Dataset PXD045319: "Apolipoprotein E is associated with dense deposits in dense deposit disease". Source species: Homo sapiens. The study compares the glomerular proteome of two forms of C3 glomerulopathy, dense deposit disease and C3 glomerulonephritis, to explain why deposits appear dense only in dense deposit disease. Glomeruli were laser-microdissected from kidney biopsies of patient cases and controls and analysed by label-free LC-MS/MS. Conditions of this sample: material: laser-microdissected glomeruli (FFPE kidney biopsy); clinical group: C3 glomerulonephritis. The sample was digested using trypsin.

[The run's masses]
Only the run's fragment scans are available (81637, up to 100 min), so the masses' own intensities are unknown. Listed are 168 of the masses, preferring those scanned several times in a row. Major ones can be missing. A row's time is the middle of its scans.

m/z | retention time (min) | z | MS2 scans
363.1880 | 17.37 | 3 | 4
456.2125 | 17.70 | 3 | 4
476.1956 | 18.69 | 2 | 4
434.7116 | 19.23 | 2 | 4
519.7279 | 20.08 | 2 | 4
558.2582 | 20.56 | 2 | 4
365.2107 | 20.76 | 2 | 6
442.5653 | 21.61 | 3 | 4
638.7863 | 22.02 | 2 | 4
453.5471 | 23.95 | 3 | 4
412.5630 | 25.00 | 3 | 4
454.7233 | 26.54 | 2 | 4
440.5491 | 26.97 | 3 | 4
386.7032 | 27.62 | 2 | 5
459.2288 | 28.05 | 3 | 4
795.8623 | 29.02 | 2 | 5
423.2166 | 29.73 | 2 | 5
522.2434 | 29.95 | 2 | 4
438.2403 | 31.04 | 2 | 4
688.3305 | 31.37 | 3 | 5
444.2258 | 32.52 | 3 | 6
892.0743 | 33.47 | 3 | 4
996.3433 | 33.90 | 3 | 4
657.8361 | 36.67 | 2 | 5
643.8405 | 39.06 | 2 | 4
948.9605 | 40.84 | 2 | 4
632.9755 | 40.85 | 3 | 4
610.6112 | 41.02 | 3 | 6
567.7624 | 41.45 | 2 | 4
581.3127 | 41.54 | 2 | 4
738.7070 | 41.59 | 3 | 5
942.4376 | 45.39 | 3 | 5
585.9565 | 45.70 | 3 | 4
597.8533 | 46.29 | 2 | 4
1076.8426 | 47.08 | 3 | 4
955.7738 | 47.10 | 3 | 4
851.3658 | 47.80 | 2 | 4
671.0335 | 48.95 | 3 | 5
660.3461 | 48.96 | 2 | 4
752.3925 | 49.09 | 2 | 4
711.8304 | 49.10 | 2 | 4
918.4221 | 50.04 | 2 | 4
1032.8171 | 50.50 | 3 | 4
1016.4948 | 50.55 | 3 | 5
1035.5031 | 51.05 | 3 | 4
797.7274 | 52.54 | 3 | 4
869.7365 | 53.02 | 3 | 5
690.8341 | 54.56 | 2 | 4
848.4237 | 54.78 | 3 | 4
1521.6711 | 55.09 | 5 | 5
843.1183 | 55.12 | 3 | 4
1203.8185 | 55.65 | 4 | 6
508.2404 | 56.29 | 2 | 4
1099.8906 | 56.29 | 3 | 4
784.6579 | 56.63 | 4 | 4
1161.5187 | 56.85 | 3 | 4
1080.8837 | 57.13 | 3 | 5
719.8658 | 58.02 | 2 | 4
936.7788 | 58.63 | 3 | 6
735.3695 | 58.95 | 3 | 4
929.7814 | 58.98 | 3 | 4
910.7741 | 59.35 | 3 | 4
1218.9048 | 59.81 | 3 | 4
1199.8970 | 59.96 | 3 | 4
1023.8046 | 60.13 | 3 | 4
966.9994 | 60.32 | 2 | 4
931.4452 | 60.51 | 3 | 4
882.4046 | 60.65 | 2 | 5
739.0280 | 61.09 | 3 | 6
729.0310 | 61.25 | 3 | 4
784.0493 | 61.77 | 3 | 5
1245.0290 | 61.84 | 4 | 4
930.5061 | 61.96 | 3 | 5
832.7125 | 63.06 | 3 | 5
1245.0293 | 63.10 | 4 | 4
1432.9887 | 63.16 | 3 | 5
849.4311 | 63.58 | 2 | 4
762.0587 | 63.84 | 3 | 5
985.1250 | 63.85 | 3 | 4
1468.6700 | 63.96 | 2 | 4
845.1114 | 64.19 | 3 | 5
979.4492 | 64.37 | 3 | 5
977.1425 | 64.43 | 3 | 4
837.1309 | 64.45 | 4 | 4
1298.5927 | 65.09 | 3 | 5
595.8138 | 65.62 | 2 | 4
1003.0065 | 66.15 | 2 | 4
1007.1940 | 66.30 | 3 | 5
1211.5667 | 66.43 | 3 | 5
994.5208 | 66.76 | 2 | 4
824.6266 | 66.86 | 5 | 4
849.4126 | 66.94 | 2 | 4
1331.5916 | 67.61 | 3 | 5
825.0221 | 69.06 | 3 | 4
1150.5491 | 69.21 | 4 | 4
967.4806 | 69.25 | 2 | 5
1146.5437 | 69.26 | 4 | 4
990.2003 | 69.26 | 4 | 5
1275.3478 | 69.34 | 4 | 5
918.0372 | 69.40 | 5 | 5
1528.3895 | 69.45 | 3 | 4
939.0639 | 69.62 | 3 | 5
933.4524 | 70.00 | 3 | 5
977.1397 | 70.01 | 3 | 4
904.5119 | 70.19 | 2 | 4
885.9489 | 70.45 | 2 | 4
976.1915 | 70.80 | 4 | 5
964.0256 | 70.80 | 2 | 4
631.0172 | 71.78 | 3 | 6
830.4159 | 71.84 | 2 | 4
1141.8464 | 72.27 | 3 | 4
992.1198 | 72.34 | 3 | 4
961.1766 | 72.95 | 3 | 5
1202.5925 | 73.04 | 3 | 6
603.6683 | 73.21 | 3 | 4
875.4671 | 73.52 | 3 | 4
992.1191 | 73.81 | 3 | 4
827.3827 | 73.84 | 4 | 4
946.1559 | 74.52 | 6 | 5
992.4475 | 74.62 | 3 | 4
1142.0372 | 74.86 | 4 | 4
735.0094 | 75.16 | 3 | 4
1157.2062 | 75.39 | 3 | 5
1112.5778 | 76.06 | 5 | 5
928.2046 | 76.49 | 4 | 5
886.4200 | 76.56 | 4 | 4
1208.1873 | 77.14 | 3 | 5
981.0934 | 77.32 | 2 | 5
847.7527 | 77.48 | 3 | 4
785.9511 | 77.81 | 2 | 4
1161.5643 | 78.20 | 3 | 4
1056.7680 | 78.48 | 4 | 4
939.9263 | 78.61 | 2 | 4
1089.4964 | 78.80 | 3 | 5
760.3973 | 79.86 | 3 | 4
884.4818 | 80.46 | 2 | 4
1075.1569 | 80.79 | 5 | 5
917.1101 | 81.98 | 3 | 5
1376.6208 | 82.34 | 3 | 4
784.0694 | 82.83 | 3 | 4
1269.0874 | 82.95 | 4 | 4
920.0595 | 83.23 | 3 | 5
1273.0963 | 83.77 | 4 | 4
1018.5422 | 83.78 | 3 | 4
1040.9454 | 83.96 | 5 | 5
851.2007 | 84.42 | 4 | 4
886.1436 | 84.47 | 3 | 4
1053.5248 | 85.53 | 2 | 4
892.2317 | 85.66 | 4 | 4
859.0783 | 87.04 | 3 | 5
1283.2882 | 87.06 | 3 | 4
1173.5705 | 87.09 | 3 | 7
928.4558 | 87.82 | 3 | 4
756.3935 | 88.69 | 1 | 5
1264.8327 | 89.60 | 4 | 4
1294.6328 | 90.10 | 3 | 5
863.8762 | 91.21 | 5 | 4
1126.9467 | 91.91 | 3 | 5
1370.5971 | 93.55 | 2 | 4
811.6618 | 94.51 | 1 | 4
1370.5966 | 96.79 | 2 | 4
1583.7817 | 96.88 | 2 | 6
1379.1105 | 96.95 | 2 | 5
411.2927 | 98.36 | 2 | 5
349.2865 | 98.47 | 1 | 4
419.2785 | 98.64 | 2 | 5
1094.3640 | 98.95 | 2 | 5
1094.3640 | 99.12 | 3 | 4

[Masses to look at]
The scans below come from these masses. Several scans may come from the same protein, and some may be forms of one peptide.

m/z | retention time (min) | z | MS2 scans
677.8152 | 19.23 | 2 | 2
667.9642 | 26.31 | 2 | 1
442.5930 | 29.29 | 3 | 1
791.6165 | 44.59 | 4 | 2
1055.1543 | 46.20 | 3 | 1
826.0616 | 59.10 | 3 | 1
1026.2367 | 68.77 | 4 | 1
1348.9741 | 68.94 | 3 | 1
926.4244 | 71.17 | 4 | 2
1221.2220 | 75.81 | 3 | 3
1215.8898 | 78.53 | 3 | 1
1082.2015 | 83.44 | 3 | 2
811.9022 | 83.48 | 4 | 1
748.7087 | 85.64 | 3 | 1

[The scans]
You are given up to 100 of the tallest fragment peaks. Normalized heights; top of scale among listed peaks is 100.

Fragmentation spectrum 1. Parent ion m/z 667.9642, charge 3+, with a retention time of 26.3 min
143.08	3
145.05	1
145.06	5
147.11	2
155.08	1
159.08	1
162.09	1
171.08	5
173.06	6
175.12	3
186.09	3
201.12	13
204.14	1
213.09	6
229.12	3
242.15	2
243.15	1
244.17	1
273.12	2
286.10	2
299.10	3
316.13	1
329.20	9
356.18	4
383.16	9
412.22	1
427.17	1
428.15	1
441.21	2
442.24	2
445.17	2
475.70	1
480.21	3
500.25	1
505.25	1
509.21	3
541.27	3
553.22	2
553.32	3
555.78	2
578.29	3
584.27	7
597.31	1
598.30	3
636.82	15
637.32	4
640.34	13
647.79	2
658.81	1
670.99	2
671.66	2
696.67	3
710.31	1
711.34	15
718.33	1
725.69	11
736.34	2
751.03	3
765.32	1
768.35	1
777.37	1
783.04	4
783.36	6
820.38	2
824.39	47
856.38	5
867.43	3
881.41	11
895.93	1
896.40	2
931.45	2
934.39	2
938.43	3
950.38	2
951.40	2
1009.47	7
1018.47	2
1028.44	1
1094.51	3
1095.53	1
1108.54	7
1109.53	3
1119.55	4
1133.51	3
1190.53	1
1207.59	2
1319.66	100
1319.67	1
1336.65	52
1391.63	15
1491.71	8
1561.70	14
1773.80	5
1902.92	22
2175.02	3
Suggested sequence: DIPDP(ox)GPP(ox)GDQGP(ox)P(ox)GPDGPR
Estimated probability: 70%
Alternatives: anything else - 30%
Interpreted peaks: {"175.12": "y1", "201.12": "a2", "229.12": "b2", "329.20": "y3", "356.18": "y7++", "383.16": "int PDP(ox)G", "441.21": "y9++", "480.21": "int PDP(ox)GP", "505.25": "y10++", "541.27": "y5", "553.22": "int P(ox)GPP(ox)GD", "598.30": "y6", "647.79": "y13++", "711.34": "y7", "824.39": "y8", "881.41": "y9", "1009.47": "y10", "1391.63": "y14", "1561.70": "y16", "1773.80": "y18"}

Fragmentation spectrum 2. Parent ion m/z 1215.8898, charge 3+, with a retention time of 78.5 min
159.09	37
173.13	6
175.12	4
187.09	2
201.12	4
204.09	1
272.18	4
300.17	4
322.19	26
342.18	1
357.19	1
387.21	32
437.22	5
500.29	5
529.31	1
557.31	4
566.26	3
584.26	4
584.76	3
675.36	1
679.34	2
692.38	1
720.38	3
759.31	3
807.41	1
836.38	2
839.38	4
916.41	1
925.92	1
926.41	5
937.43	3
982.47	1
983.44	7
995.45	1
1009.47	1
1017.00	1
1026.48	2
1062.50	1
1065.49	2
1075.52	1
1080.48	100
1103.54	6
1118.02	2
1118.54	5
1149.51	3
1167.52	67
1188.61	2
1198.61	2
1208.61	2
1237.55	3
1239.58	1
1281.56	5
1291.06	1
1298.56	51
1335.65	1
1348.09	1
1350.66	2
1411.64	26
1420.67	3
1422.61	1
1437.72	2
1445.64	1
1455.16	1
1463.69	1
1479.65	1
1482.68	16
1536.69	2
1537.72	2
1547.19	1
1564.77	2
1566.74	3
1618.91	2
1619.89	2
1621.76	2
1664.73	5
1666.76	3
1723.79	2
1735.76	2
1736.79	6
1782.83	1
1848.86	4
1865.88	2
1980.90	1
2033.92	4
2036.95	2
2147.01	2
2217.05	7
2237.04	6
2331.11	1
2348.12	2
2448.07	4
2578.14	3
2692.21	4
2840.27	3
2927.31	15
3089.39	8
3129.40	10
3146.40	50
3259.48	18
Suggested sequence: SLWIGYSFLMHTGAGDQGGGQALMSPGSC(cam)LEDFR
Estimated probability: 99%
Interpreted peaks: {"159.09": "imm W", "173.13": "a2", "175.12": "y1", "201.12": "b2", "272.18": "int LW-CO", "300.17": "int LW", "322.19": "y2", "357.19": "int WIG", "387.21": "b3", "437.22": "y3", "500.29": "b4", "529.31": "a5", "557.31": "b5", "566.26": "y4", "584.26": "y10++", "679.34": "y5", "692.38": "a6", "720.38": "b6", "807.41": "b7", "839.38": "y6", "926.41": "y7", "983.44": "y8", "1009.47": "b20-H2O++", "1080.48": "y9", "1118.02": "b22++", "1149.51": "y10-H2O", "1167.52": "y10", "1198.61": "b10", "1281.56": "y25-NH3++", "1298.56": "y11", "1335.65": "b11", "1411.64": "y12", "1455.16": "y28-NH3++", "1482.68": "y13", "1536.69": "y29-NH3++", "1564.77": "b14", "2217.05": "b22-H2O", "2331.11": "b23-NH3", "2348.12": "b23", "2448.07": "y24", "2692.21": "y26", "3089.39": "y29", "3129.40": "y30-NH3", "3146.40": "y30", "3259.48": "y31"}

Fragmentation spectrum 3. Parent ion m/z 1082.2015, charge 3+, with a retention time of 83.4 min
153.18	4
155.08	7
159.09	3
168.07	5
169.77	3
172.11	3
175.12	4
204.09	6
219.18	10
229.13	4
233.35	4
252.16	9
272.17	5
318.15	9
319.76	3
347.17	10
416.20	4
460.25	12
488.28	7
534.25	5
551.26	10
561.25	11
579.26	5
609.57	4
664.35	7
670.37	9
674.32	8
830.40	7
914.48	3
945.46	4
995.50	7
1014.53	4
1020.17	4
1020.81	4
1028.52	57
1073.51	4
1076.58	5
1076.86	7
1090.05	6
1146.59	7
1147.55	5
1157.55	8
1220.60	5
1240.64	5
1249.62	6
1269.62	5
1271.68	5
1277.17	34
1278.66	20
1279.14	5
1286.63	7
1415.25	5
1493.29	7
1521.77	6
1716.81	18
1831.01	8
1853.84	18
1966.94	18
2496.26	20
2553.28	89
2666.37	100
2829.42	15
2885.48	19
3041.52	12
Suggested sequence: GFGPGYLGGFLLVLHSQTDQEPTC(cam)PLGMPR
Estimated probability: 90%
Interpreted peaks: {"155.08": "int GP", "175.12": "y1", "272.17": "y2", "318.15": "int PGY", "416.20": "b5", "551.26": "a6", "561.25": "b6-H2O", "579.26": "b6", "670.37": "y6", "674.32": "b7-H2O", "830.40": "y7", "914.48": "b18-NH3++", "1028.52": "y9", "1090.05": "y19++", "1146.59": "y20++", "1157.55": "y10", "1277.17": "y23++", "1279.14": "b24-H2O++", "1716.81": "y15", "1853.84": "y16", "1966.94": "y17", "2496.26": "y22", "2553.28": "y23", "2666.37": "y24", "2829.42": "y25"}

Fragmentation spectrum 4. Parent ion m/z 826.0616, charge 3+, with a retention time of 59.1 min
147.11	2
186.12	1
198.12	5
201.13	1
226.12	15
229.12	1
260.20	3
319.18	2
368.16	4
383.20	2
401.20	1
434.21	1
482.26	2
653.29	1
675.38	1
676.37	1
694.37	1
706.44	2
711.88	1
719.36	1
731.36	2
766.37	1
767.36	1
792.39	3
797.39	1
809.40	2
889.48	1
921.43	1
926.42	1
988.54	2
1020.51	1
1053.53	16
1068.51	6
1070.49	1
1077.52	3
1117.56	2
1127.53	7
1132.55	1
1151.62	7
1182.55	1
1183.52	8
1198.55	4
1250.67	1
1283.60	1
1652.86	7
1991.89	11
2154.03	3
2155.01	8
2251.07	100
Suggested sequence: PQPPAEEELC(cam)SGKPFDAFTDLK
Estimated probability: 90%
Interpreted peaks: {"147.11": "y1", "186.12": "int GK", "198.12": "a2", "201.13": "int DL-CO", "226.12": "b2", "229.12": "int DL", "260.20": "y2", "676.37": "y6-H2O", "694.37": "y6", "792.39": "y7-NH3", "809.40": "y7", "1053.53": "y9", "1068.51": "y19-H2O++", "1077.52": "y19++", "2154.03": "y19", "2155.01": "y19 isotope", "2251.07": "y20"}

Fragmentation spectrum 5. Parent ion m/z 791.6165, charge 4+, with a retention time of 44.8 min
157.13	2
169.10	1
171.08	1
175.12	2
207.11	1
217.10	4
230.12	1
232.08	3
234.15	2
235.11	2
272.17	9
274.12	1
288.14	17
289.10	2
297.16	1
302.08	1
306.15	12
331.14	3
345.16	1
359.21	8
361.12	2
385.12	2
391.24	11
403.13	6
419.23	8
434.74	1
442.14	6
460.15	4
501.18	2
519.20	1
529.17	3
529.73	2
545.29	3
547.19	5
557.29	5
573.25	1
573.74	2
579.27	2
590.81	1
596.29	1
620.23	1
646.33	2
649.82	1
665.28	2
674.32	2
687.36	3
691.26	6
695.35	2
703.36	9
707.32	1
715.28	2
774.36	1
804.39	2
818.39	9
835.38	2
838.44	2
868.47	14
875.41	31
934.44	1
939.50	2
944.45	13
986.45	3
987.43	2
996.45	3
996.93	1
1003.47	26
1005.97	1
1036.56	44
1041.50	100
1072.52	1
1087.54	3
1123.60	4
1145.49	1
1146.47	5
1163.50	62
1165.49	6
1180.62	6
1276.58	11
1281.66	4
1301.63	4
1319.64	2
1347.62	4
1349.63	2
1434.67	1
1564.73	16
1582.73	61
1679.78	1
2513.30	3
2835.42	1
Suggested sequence: C(cam)AVC(cam)EAPAQAVAVHSQDQSIPPC(cam)PQTWR
Estimated probability: 90%
Interpreted peaks: {"175.12": "y1", "232.08": "b2", "297.16": "int PAQ", "331.14": "b3", "361.12": "int C(cam)EA", "620.23": "b5", "687.36": "y5", "691.26": "b6", "944.45": "y7", "996.45": "b19-H2O++", "996.93": "b19-NH3++", "1041.50": "y8", "1679.78": "b16"}

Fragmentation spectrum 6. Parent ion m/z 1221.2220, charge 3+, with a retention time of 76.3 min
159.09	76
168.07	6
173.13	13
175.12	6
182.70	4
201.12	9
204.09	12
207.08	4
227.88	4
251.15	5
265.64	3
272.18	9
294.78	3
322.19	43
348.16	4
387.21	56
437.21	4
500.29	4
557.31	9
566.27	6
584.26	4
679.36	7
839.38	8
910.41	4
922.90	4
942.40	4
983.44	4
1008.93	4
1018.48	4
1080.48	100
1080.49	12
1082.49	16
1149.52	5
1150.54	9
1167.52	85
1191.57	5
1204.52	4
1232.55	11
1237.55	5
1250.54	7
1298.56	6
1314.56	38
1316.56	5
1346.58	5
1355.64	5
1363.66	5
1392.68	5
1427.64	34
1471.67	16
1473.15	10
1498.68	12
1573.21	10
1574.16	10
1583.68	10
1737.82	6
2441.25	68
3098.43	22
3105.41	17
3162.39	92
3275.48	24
Against scan 2, the neutral mass is about 16.00 Da heavier. The peaks in common include scan 2's y3, y4, y5, y6, y8, y9, y10 and y10++. Moved by the same mass: that scan's y11 to 1314.56, y12 to 1427.64, y13 to 1498.68, y29 to 3105.41, y30 to 3162.39.
Suggested sequence: SLWIGYSFLMHTGAGDQGGGQALM(ox)SPGSC(cam)LEDFR
Estimated probability: 99%
Interpreted peaks: {"159.09": "imm W", "173.13": "a2", "175.12": "y1", "201.12": "b2", "322.19": "y2", "348.16": "int LM(ox)S", "387.21": "b3", "437.21": "y3", "500.29": "b4", "557.31": "b5", "566.27": "y4", "584.26": "y10++", "679.36": "y5", "839.38": "y6", "983.44": "y8", "1018.48": "b20++", "1080.48": "y9", "1082.49": "b21++", "1149.52": "y10-H2O", "1167.52": "y10", "1232.55": "y24++", "1314.56": "y11", "1427.64": "y12", "1471.67": "y28++", "1498.68": "y13", "1573.21": "y30-NH3++", "3105.41": "y29", "3162.39": "y30", "3275.48": "y31"}

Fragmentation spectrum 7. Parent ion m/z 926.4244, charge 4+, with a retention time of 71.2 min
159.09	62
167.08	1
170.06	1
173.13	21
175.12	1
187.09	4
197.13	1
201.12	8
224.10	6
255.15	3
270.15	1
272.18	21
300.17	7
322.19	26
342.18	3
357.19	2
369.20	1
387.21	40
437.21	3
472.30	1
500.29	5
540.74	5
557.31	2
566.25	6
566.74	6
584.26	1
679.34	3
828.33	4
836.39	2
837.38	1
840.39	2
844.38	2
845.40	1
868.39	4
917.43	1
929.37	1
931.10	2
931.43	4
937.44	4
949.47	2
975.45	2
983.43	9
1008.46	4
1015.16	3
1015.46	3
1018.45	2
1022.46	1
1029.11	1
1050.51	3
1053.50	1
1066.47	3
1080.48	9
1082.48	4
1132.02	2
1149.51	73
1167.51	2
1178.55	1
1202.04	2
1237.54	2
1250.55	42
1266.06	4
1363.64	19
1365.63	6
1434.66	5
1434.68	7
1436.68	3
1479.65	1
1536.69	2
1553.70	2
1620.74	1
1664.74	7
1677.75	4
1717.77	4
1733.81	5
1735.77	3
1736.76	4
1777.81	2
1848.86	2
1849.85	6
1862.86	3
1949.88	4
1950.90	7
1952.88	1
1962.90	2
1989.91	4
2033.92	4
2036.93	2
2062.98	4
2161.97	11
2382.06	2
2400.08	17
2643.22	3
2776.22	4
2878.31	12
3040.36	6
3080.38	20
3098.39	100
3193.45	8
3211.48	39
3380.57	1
Suggested sequence: no reliable match

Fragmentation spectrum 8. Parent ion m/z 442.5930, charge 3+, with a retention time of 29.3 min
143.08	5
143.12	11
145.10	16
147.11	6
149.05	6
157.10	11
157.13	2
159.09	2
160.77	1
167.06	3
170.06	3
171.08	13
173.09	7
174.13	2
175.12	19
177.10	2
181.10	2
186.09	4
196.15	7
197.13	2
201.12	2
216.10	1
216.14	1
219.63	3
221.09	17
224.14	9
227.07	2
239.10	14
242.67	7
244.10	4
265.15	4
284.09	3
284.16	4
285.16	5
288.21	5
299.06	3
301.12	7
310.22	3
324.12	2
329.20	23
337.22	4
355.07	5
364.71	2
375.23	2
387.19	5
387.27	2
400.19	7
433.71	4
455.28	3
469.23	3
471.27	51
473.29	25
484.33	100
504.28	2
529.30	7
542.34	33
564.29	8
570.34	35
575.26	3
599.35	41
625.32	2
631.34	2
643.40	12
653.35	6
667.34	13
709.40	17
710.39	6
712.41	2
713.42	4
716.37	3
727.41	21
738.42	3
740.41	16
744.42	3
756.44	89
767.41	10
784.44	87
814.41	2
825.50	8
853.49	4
Suggested sequence: RGLSGVP(ox)GIKGP(ox)R
Estimated probability: 60%
Alternatives: anything else - 40%
Interpreted peaks: {"175.12": "y1", "284.16": "int P(ox)GI", "455.28": "y4-H2O", "471.27": "b5", "473.29": "y4", "542.34": "a6", "570.34": "b6", "712.41": "a8", "740.41": "b8", "756.44": "y7", "825.50": "a9", "853.49": "b9"}

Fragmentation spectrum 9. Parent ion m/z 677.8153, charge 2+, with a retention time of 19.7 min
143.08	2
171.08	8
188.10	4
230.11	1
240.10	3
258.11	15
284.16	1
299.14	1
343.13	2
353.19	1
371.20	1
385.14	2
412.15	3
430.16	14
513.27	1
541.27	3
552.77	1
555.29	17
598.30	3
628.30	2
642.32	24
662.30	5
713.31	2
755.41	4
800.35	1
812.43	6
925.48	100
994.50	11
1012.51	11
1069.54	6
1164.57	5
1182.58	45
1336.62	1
Suggested sequence: GDP(ox)GSP(ox)GISP(ox)P(ox)GPR
Estimated probability: 35%
Alternatives: GDP(ox)GSP(ox)GISPP(ox)GP(ox)R - 35%; anything else - 30%
Interpreted peaks (top candidate): {"143.08": "int P(ox)G-CO", "171.08": "int P(ox)G", "258.11": "a3", "284.16": "int P(ox)GI", "343.13": "b4", "412.15": "b5-H2O", "430.16": "b5", "541.27": "int P(ox)GSP(ox)GI", "555.29": "y5", "642.32": "y6", "713.31": "b8", "755.41": "y7", "800.35": "b9", "812.43": "y8", "925.48": "y9", "994.50": "y10-H2O", "1012.51": "y10", "1069.54": "y11", "1164.57": "y12-H2O", "1182.58": "y12"}

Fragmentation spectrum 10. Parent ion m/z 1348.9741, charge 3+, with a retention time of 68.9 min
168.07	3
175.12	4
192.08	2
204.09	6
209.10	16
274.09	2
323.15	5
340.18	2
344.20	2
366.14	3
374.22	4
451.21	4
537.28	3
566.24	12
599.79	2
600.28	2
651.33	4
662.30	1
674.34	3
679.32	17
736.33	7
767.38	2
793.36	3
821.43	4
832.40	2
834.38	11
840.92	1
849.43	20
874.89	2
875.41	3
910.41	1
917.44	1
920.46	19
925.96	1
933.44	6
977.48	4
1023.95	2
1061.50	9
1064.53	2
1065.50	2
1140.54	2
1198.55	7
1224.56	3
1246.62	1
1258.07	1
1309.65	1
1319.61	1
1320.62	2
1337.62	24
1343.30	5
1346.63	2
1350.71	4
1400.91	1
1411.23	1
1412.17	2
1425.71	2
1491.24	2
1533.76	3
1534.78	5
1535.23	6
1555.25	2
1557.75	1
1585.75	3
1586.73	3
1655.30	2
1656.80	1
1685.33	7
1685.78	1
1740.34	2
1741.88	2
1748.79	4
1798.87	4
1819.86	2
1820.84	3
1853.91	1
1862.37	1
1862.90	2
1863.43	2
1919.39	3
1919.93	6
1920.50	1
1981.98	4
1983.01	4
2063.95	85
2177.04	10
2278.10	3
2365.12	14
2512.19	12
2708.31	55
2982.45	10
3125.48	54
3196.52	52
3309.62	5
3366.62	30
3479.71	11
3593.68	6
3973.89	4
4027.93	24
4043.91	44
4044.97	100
Suggested sequence: AHNQDLGLAGSC(cam)LPVFSTLPFAYC(cam)NIHQVC(cam)HYAQR
Estimated probability: 99%
Interpreted peaks: {"175.12": "y1", "209.10": "b2", "323.15": "b3", "344.20": "int PVF", "374.22": "y3", "451.21": "b4", "537.28": "y4", "566.24": "b5", "599.79": "y9++", "651.33": "a6", "662.30": "b6-NH3", "674.34": "y5", "679.32": "b6", "736.33": "b7", "767.38": "b15++", "793.36": "y12++", "821.43": "a8", "832.40": "b8-NH3", "834.38": "y6", "840.92": "b16++", "849.43": "b8", "874.89": "y13++", "875.41": "b17-H2O++", "910.41": "y14++", "920.46": "b9", "925.96": "b18-H2O++", "933.44": "y7", "977.48": "b10", "1023.95": "y16-NH3++", "1061.50": "y8", "1064.53": "b11", "1198.55": "y9", "1224.56": "b12", "1319.61": "b13-H2O", "1320.62": "b13-NH3", "1337.62": "b13", "1343.30": "prec-NH3+++", "1425.71": "y11", "1533.76": "b15", "1585.75": "y12", "1655.30": "y28++", "1740.34": "y30++", "1748.79": "y13", "1862.90": "b33-H2O++", "1981.98": "b19", "2063.95": "y16", "2177.04": "y17", "2278.10": "y18", "2365.12": "y19", "2512.19": "y20", "2708.31": "y22", "3125.48": "y26", "3196.52": "y27", "3309.62": "y28", "3366.62": "y29", "3479.71": "y30", "3973.89": "y34"}

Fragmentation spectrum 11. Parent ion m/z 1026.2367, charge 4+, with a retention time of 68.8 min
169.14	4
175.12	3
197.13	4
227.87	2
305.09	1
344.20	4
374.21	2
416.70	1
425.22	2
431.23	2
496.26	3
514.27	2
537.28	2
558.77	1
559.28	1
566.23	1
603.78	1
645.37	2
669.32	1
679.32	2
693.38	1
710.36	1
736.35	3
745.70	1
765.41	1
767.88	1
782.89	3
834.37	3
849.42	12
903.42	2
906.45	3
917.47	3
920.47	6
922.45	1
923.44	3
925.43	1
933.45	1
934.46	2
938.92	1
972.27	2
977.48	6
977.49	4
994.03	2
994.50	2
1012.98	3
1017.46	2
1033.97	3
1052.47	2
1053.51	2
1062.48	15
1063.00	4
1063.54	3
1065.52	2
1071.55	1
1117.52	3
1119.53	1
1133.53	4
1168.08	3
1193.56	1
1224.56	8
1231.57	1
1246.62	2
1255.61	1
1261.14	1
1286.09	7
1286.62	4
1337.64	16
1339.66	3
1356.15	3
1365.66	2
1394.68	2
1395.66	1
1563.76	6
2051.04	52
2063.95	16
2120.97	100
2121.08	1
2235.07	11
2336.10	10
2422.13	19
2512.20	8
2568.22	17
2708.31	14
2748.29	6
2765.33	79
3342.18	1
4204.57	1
Relative to scan 10, the neutral mass is about 57.02 Da heavier. Recurring here: that scan's b10, b12, b13, y1, y3, y4, y6 and y7. Moved by the same mass, divided by the ion's charge: that scan's y13++ to 903.42, y14++ to 938.92, y16 to 2120.97, y19 to 2422.13, y22 to 2765.33.
Suggested sequence: AHNQDLGLAGSC(cam)LPVFSTLPFAYC(cam)NIH(cam)QVC(cam)HYAQR
Estimated probability: 70%
Alternatives: anything else - 30%
Interpreted peaks: {"169.14": "int PV-CO", "175.12": "y1", "197.13": "int PV", "305.09": "int GSC(cam)", "344.20": "int PVF", "374.21": "y3", "416.70": "b8-NH3++", "425.22": "b8++", "431.23": "int PVFS", "537.28": "y4", "566.23": "b5", "603.78": "b12-H2O++", "645.37": "int PVFSTL", "669.32": "b13++", "679.32": "b6", "736.35": "b7", "834.37": "y6", "849.42": "b8", "903.42": "y13++", "920.47": "b9", "922.45": "y22+++", "933.45": "y7", "938.92": "y14++", "977.48": "b10", "1052.47": "y16-NH3++", "1117.52": "y17++", "1224.56": "b12", "1337.64": "b13", "2120.97": "y16", "2422.13": "y19", "2748.29": "y22-NH3", "2765.33": "y22"}

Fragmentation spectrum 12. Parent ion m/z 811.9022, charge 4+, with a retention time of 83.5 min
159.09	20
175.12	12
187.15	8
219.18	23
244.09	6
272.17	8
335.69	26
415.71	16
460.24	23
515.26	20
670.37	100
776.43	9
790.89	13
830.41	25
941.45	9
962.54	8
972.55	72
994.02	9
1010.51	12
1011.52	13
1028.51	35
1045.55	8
Same neutral mass as scan 3, at another charge and at about the same time. Shared peaks include that scan's y1, y2, y6, y7 and y9.
Suggested sequence: GFGPGYLGGFLLVLHSQTDQEPTC(cam)PLGMPR
Estimated probability: 60%
Alternatives: anything else - 40%
Interpreted peaks: {"175.12": "y1", "272.17": "y2", "335.69": "y6++", "415.71": "y7++", "460.24": "y4", "670.37": "y6", "830.41": "y7", "1028.51": "y9"}

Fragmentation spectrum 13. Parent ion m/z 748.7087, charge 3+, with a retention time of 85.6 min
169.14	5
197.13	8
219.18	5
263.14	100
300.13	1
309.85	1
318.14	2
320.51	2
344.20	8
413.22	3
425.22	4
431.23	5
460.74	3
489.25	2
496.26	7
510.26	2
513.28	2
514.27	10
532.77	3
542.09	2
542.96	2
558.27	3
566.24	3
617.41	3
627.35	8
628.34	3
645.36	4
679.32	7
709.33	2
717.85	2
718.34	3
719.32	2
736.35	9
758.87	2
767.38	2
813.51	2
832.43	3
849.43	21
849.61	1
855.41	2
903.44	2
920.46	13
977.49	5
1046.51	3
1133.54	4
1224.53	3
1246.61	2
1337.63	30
Compared with scan 10, the neutral mass is about 1800.80 Da lighter. The peaks in common include that scan's b5, b6, b7, b8, b9, b10, b13 and b15++.
Suggested sequence: AHNQDLGLAGSC(cam)LPVFSTLPF
Estimated probability: 99%
Interpreted peaks: {"169.14": "int PV-CO", "197.13": "int PV", "263.14": "y2", "344.20": "int PVF", "425.22": "b8++", "431.23": "int PVFS", "460.74": "b9++", "489.25": "b10++", "532.77": "b11++", "566.24": "b5", "645.36": "int PVFSTL", "679.32": "b6", "709.33": "b14-NH3++", "717.85": "b14++", "719.32": "b7-NH3", "736.35": "b7", "758.87": "b15-NH3++", "767.38": "b15++", "849.43": "b8", "903.44": "b9-NH3", "920.46": "b9", "977.49": "b10", "1046.51": "b11-H2O", "1337.63": "b13"}

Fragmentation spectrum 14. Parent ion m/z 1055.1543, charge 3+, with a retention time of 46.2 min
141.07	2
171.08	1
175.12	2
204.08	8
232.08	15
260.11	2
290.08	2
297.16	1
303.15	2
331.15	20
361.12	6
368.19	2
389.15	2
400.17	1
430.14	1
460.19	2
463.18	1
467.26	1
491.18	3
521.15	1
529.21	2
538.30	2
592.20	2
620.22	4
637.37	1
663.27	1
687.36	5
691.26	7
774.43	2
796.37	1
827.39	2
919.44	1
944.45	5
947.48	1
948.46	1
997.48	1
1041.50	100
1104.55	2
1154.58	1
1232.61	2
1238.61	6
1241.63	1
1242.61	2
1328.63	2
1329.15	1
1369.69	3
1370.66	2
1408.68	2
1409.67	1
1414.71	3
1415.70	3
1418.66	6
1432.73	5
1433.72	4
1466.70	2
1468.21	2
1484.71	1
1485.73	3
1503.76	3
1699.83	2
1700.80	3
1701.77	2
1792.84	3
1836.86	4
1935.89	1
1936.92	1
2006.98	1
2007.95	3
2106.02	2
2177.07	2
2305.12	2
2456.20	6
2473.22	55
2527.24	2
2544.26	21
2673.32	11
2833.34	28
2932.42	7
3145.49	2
Same neutral mass as scan 5, in a different charge state. Shared peaks include that scan's b2, b3, b5, b6, y1, y5, y7 and y8.
Suggested sequence: C(cam)AVC(cam)EAPAQAVAVHSQDQSIPPC(cam)PQTWR
Estimated probability: 99%
Interpreted peaks: {"175.12": "y1", "204.08": "a2", "232.08": "b2", "260.11": "int VC(cam)", "290.08": "int C(cam)E", "297.16": "int PAQ", "303.15": "a3", "331.15": "b3", "361.12": "int C(cam)EA", "368.19": "int APAQ", "389.15": "int VC(cam)E", "460.19": "int AVC(cam)E", "463.18": "a4", "467.26": "int PAQAV", "491.18": "b4", "538.30": "int PAQAVA", "620.22": "b5", "663.27": "a6", "687.36": "y5", "691.26": "b6", "944.45": "y7", "1041.50": "y8", "1154.58": "y9", "1241.63": "y10", "1328.63": "y24-NH3++", "1369.69": "y11", "1408.68": "y25-NH3++", "1466.70": "y26++", "1484.71": "y12", "1836.86": "y15", "2006.98": "y17", "2106.02": "y18", "2177.07": "y19", "2305.12": "y20", "2456.20": "y22-NH3", "2473.22": "y22", "2527.24": "y23-NH3", "2544.26": "y23", "2673.32": "y24", "2833.34": "y25", "2932.42": "y26"}

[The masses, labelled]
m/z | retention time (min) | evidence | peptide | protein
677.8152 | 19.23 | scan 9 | GDP(ox)GSP(ox)GISP(ox)P(ox)GPR (only a guess) | COL4A4, if the peptide is right
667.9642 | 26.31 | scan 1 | DIPDP(ox)GPP(ox)GDQGP(ox)P(ox)GPDGPR (uncertain) | COL4A4, if the peptide is right
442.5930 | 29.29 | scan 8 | RGLSGVP(ox)GIKGP(ox)R (uncertain) | COL4A4, if the peptide is right
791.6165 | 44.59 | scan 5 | C(cam)AVC(cam)EAPAQAVAVHSQDQSIPPC(cam)PQTWR | COL4A4
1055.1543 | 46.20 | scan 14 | C(cam)AVC(cam)EAPAQAVAVHSQDQSIPPC(cam)PQTWR | COL4A4
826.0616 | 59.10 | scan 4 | PQPPAEEELC(cam)SGKPFDAFTDLK | -
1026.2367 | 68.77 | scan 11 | AHNQDLGLAGSC(cam)LPVFSTLPFAYC(cam)NIH(cam)QVC(cam)HYAQR (uncertain) | COL4A4, if the peptide is right
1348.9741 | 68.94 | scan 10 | AHNQDLGLAGSC(cam)LPVFSTLPFAYC(cam)NIHQVC(cam)HYAQR | COL4A4
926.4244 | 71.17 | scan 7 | no label | -
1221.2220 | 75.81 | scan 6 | SLWIGYSFLMHTGAGDQGGGQALM(ox)SPGSC(cam)LEDFR | COL4A4
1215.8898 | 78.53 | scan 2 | SLWIGYSFLMHTGAGDQGGGQALMSPGSC(cam)LEDFR | COL4A4
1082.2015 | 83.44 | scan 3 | GFGPGYLGGFLLVLHSQTDQEPTC(cam)PLGMPR | COL4A4
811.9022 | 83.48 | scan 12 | GFGPGYLGGFLLVLHSQTDQEPTC(cam)PLGMPR (uncertain) | COL4A4, if the peptide is right
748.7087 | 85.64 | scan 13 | AHNQDLGLAGSC(cam)LPVFSTLPF | COL4A4

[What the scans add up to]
- Scans 2, 3, 5, 6, 10, 13 and 14: 5 peptides of Collagen alpha-4(IV) chain (COL4A4, P53420). These scans cover residues 1457-1486, 1502-1536 and 1566-1627 of its 1690 residues. Scans 1, 8, 9, 11 and 12 may belong here too.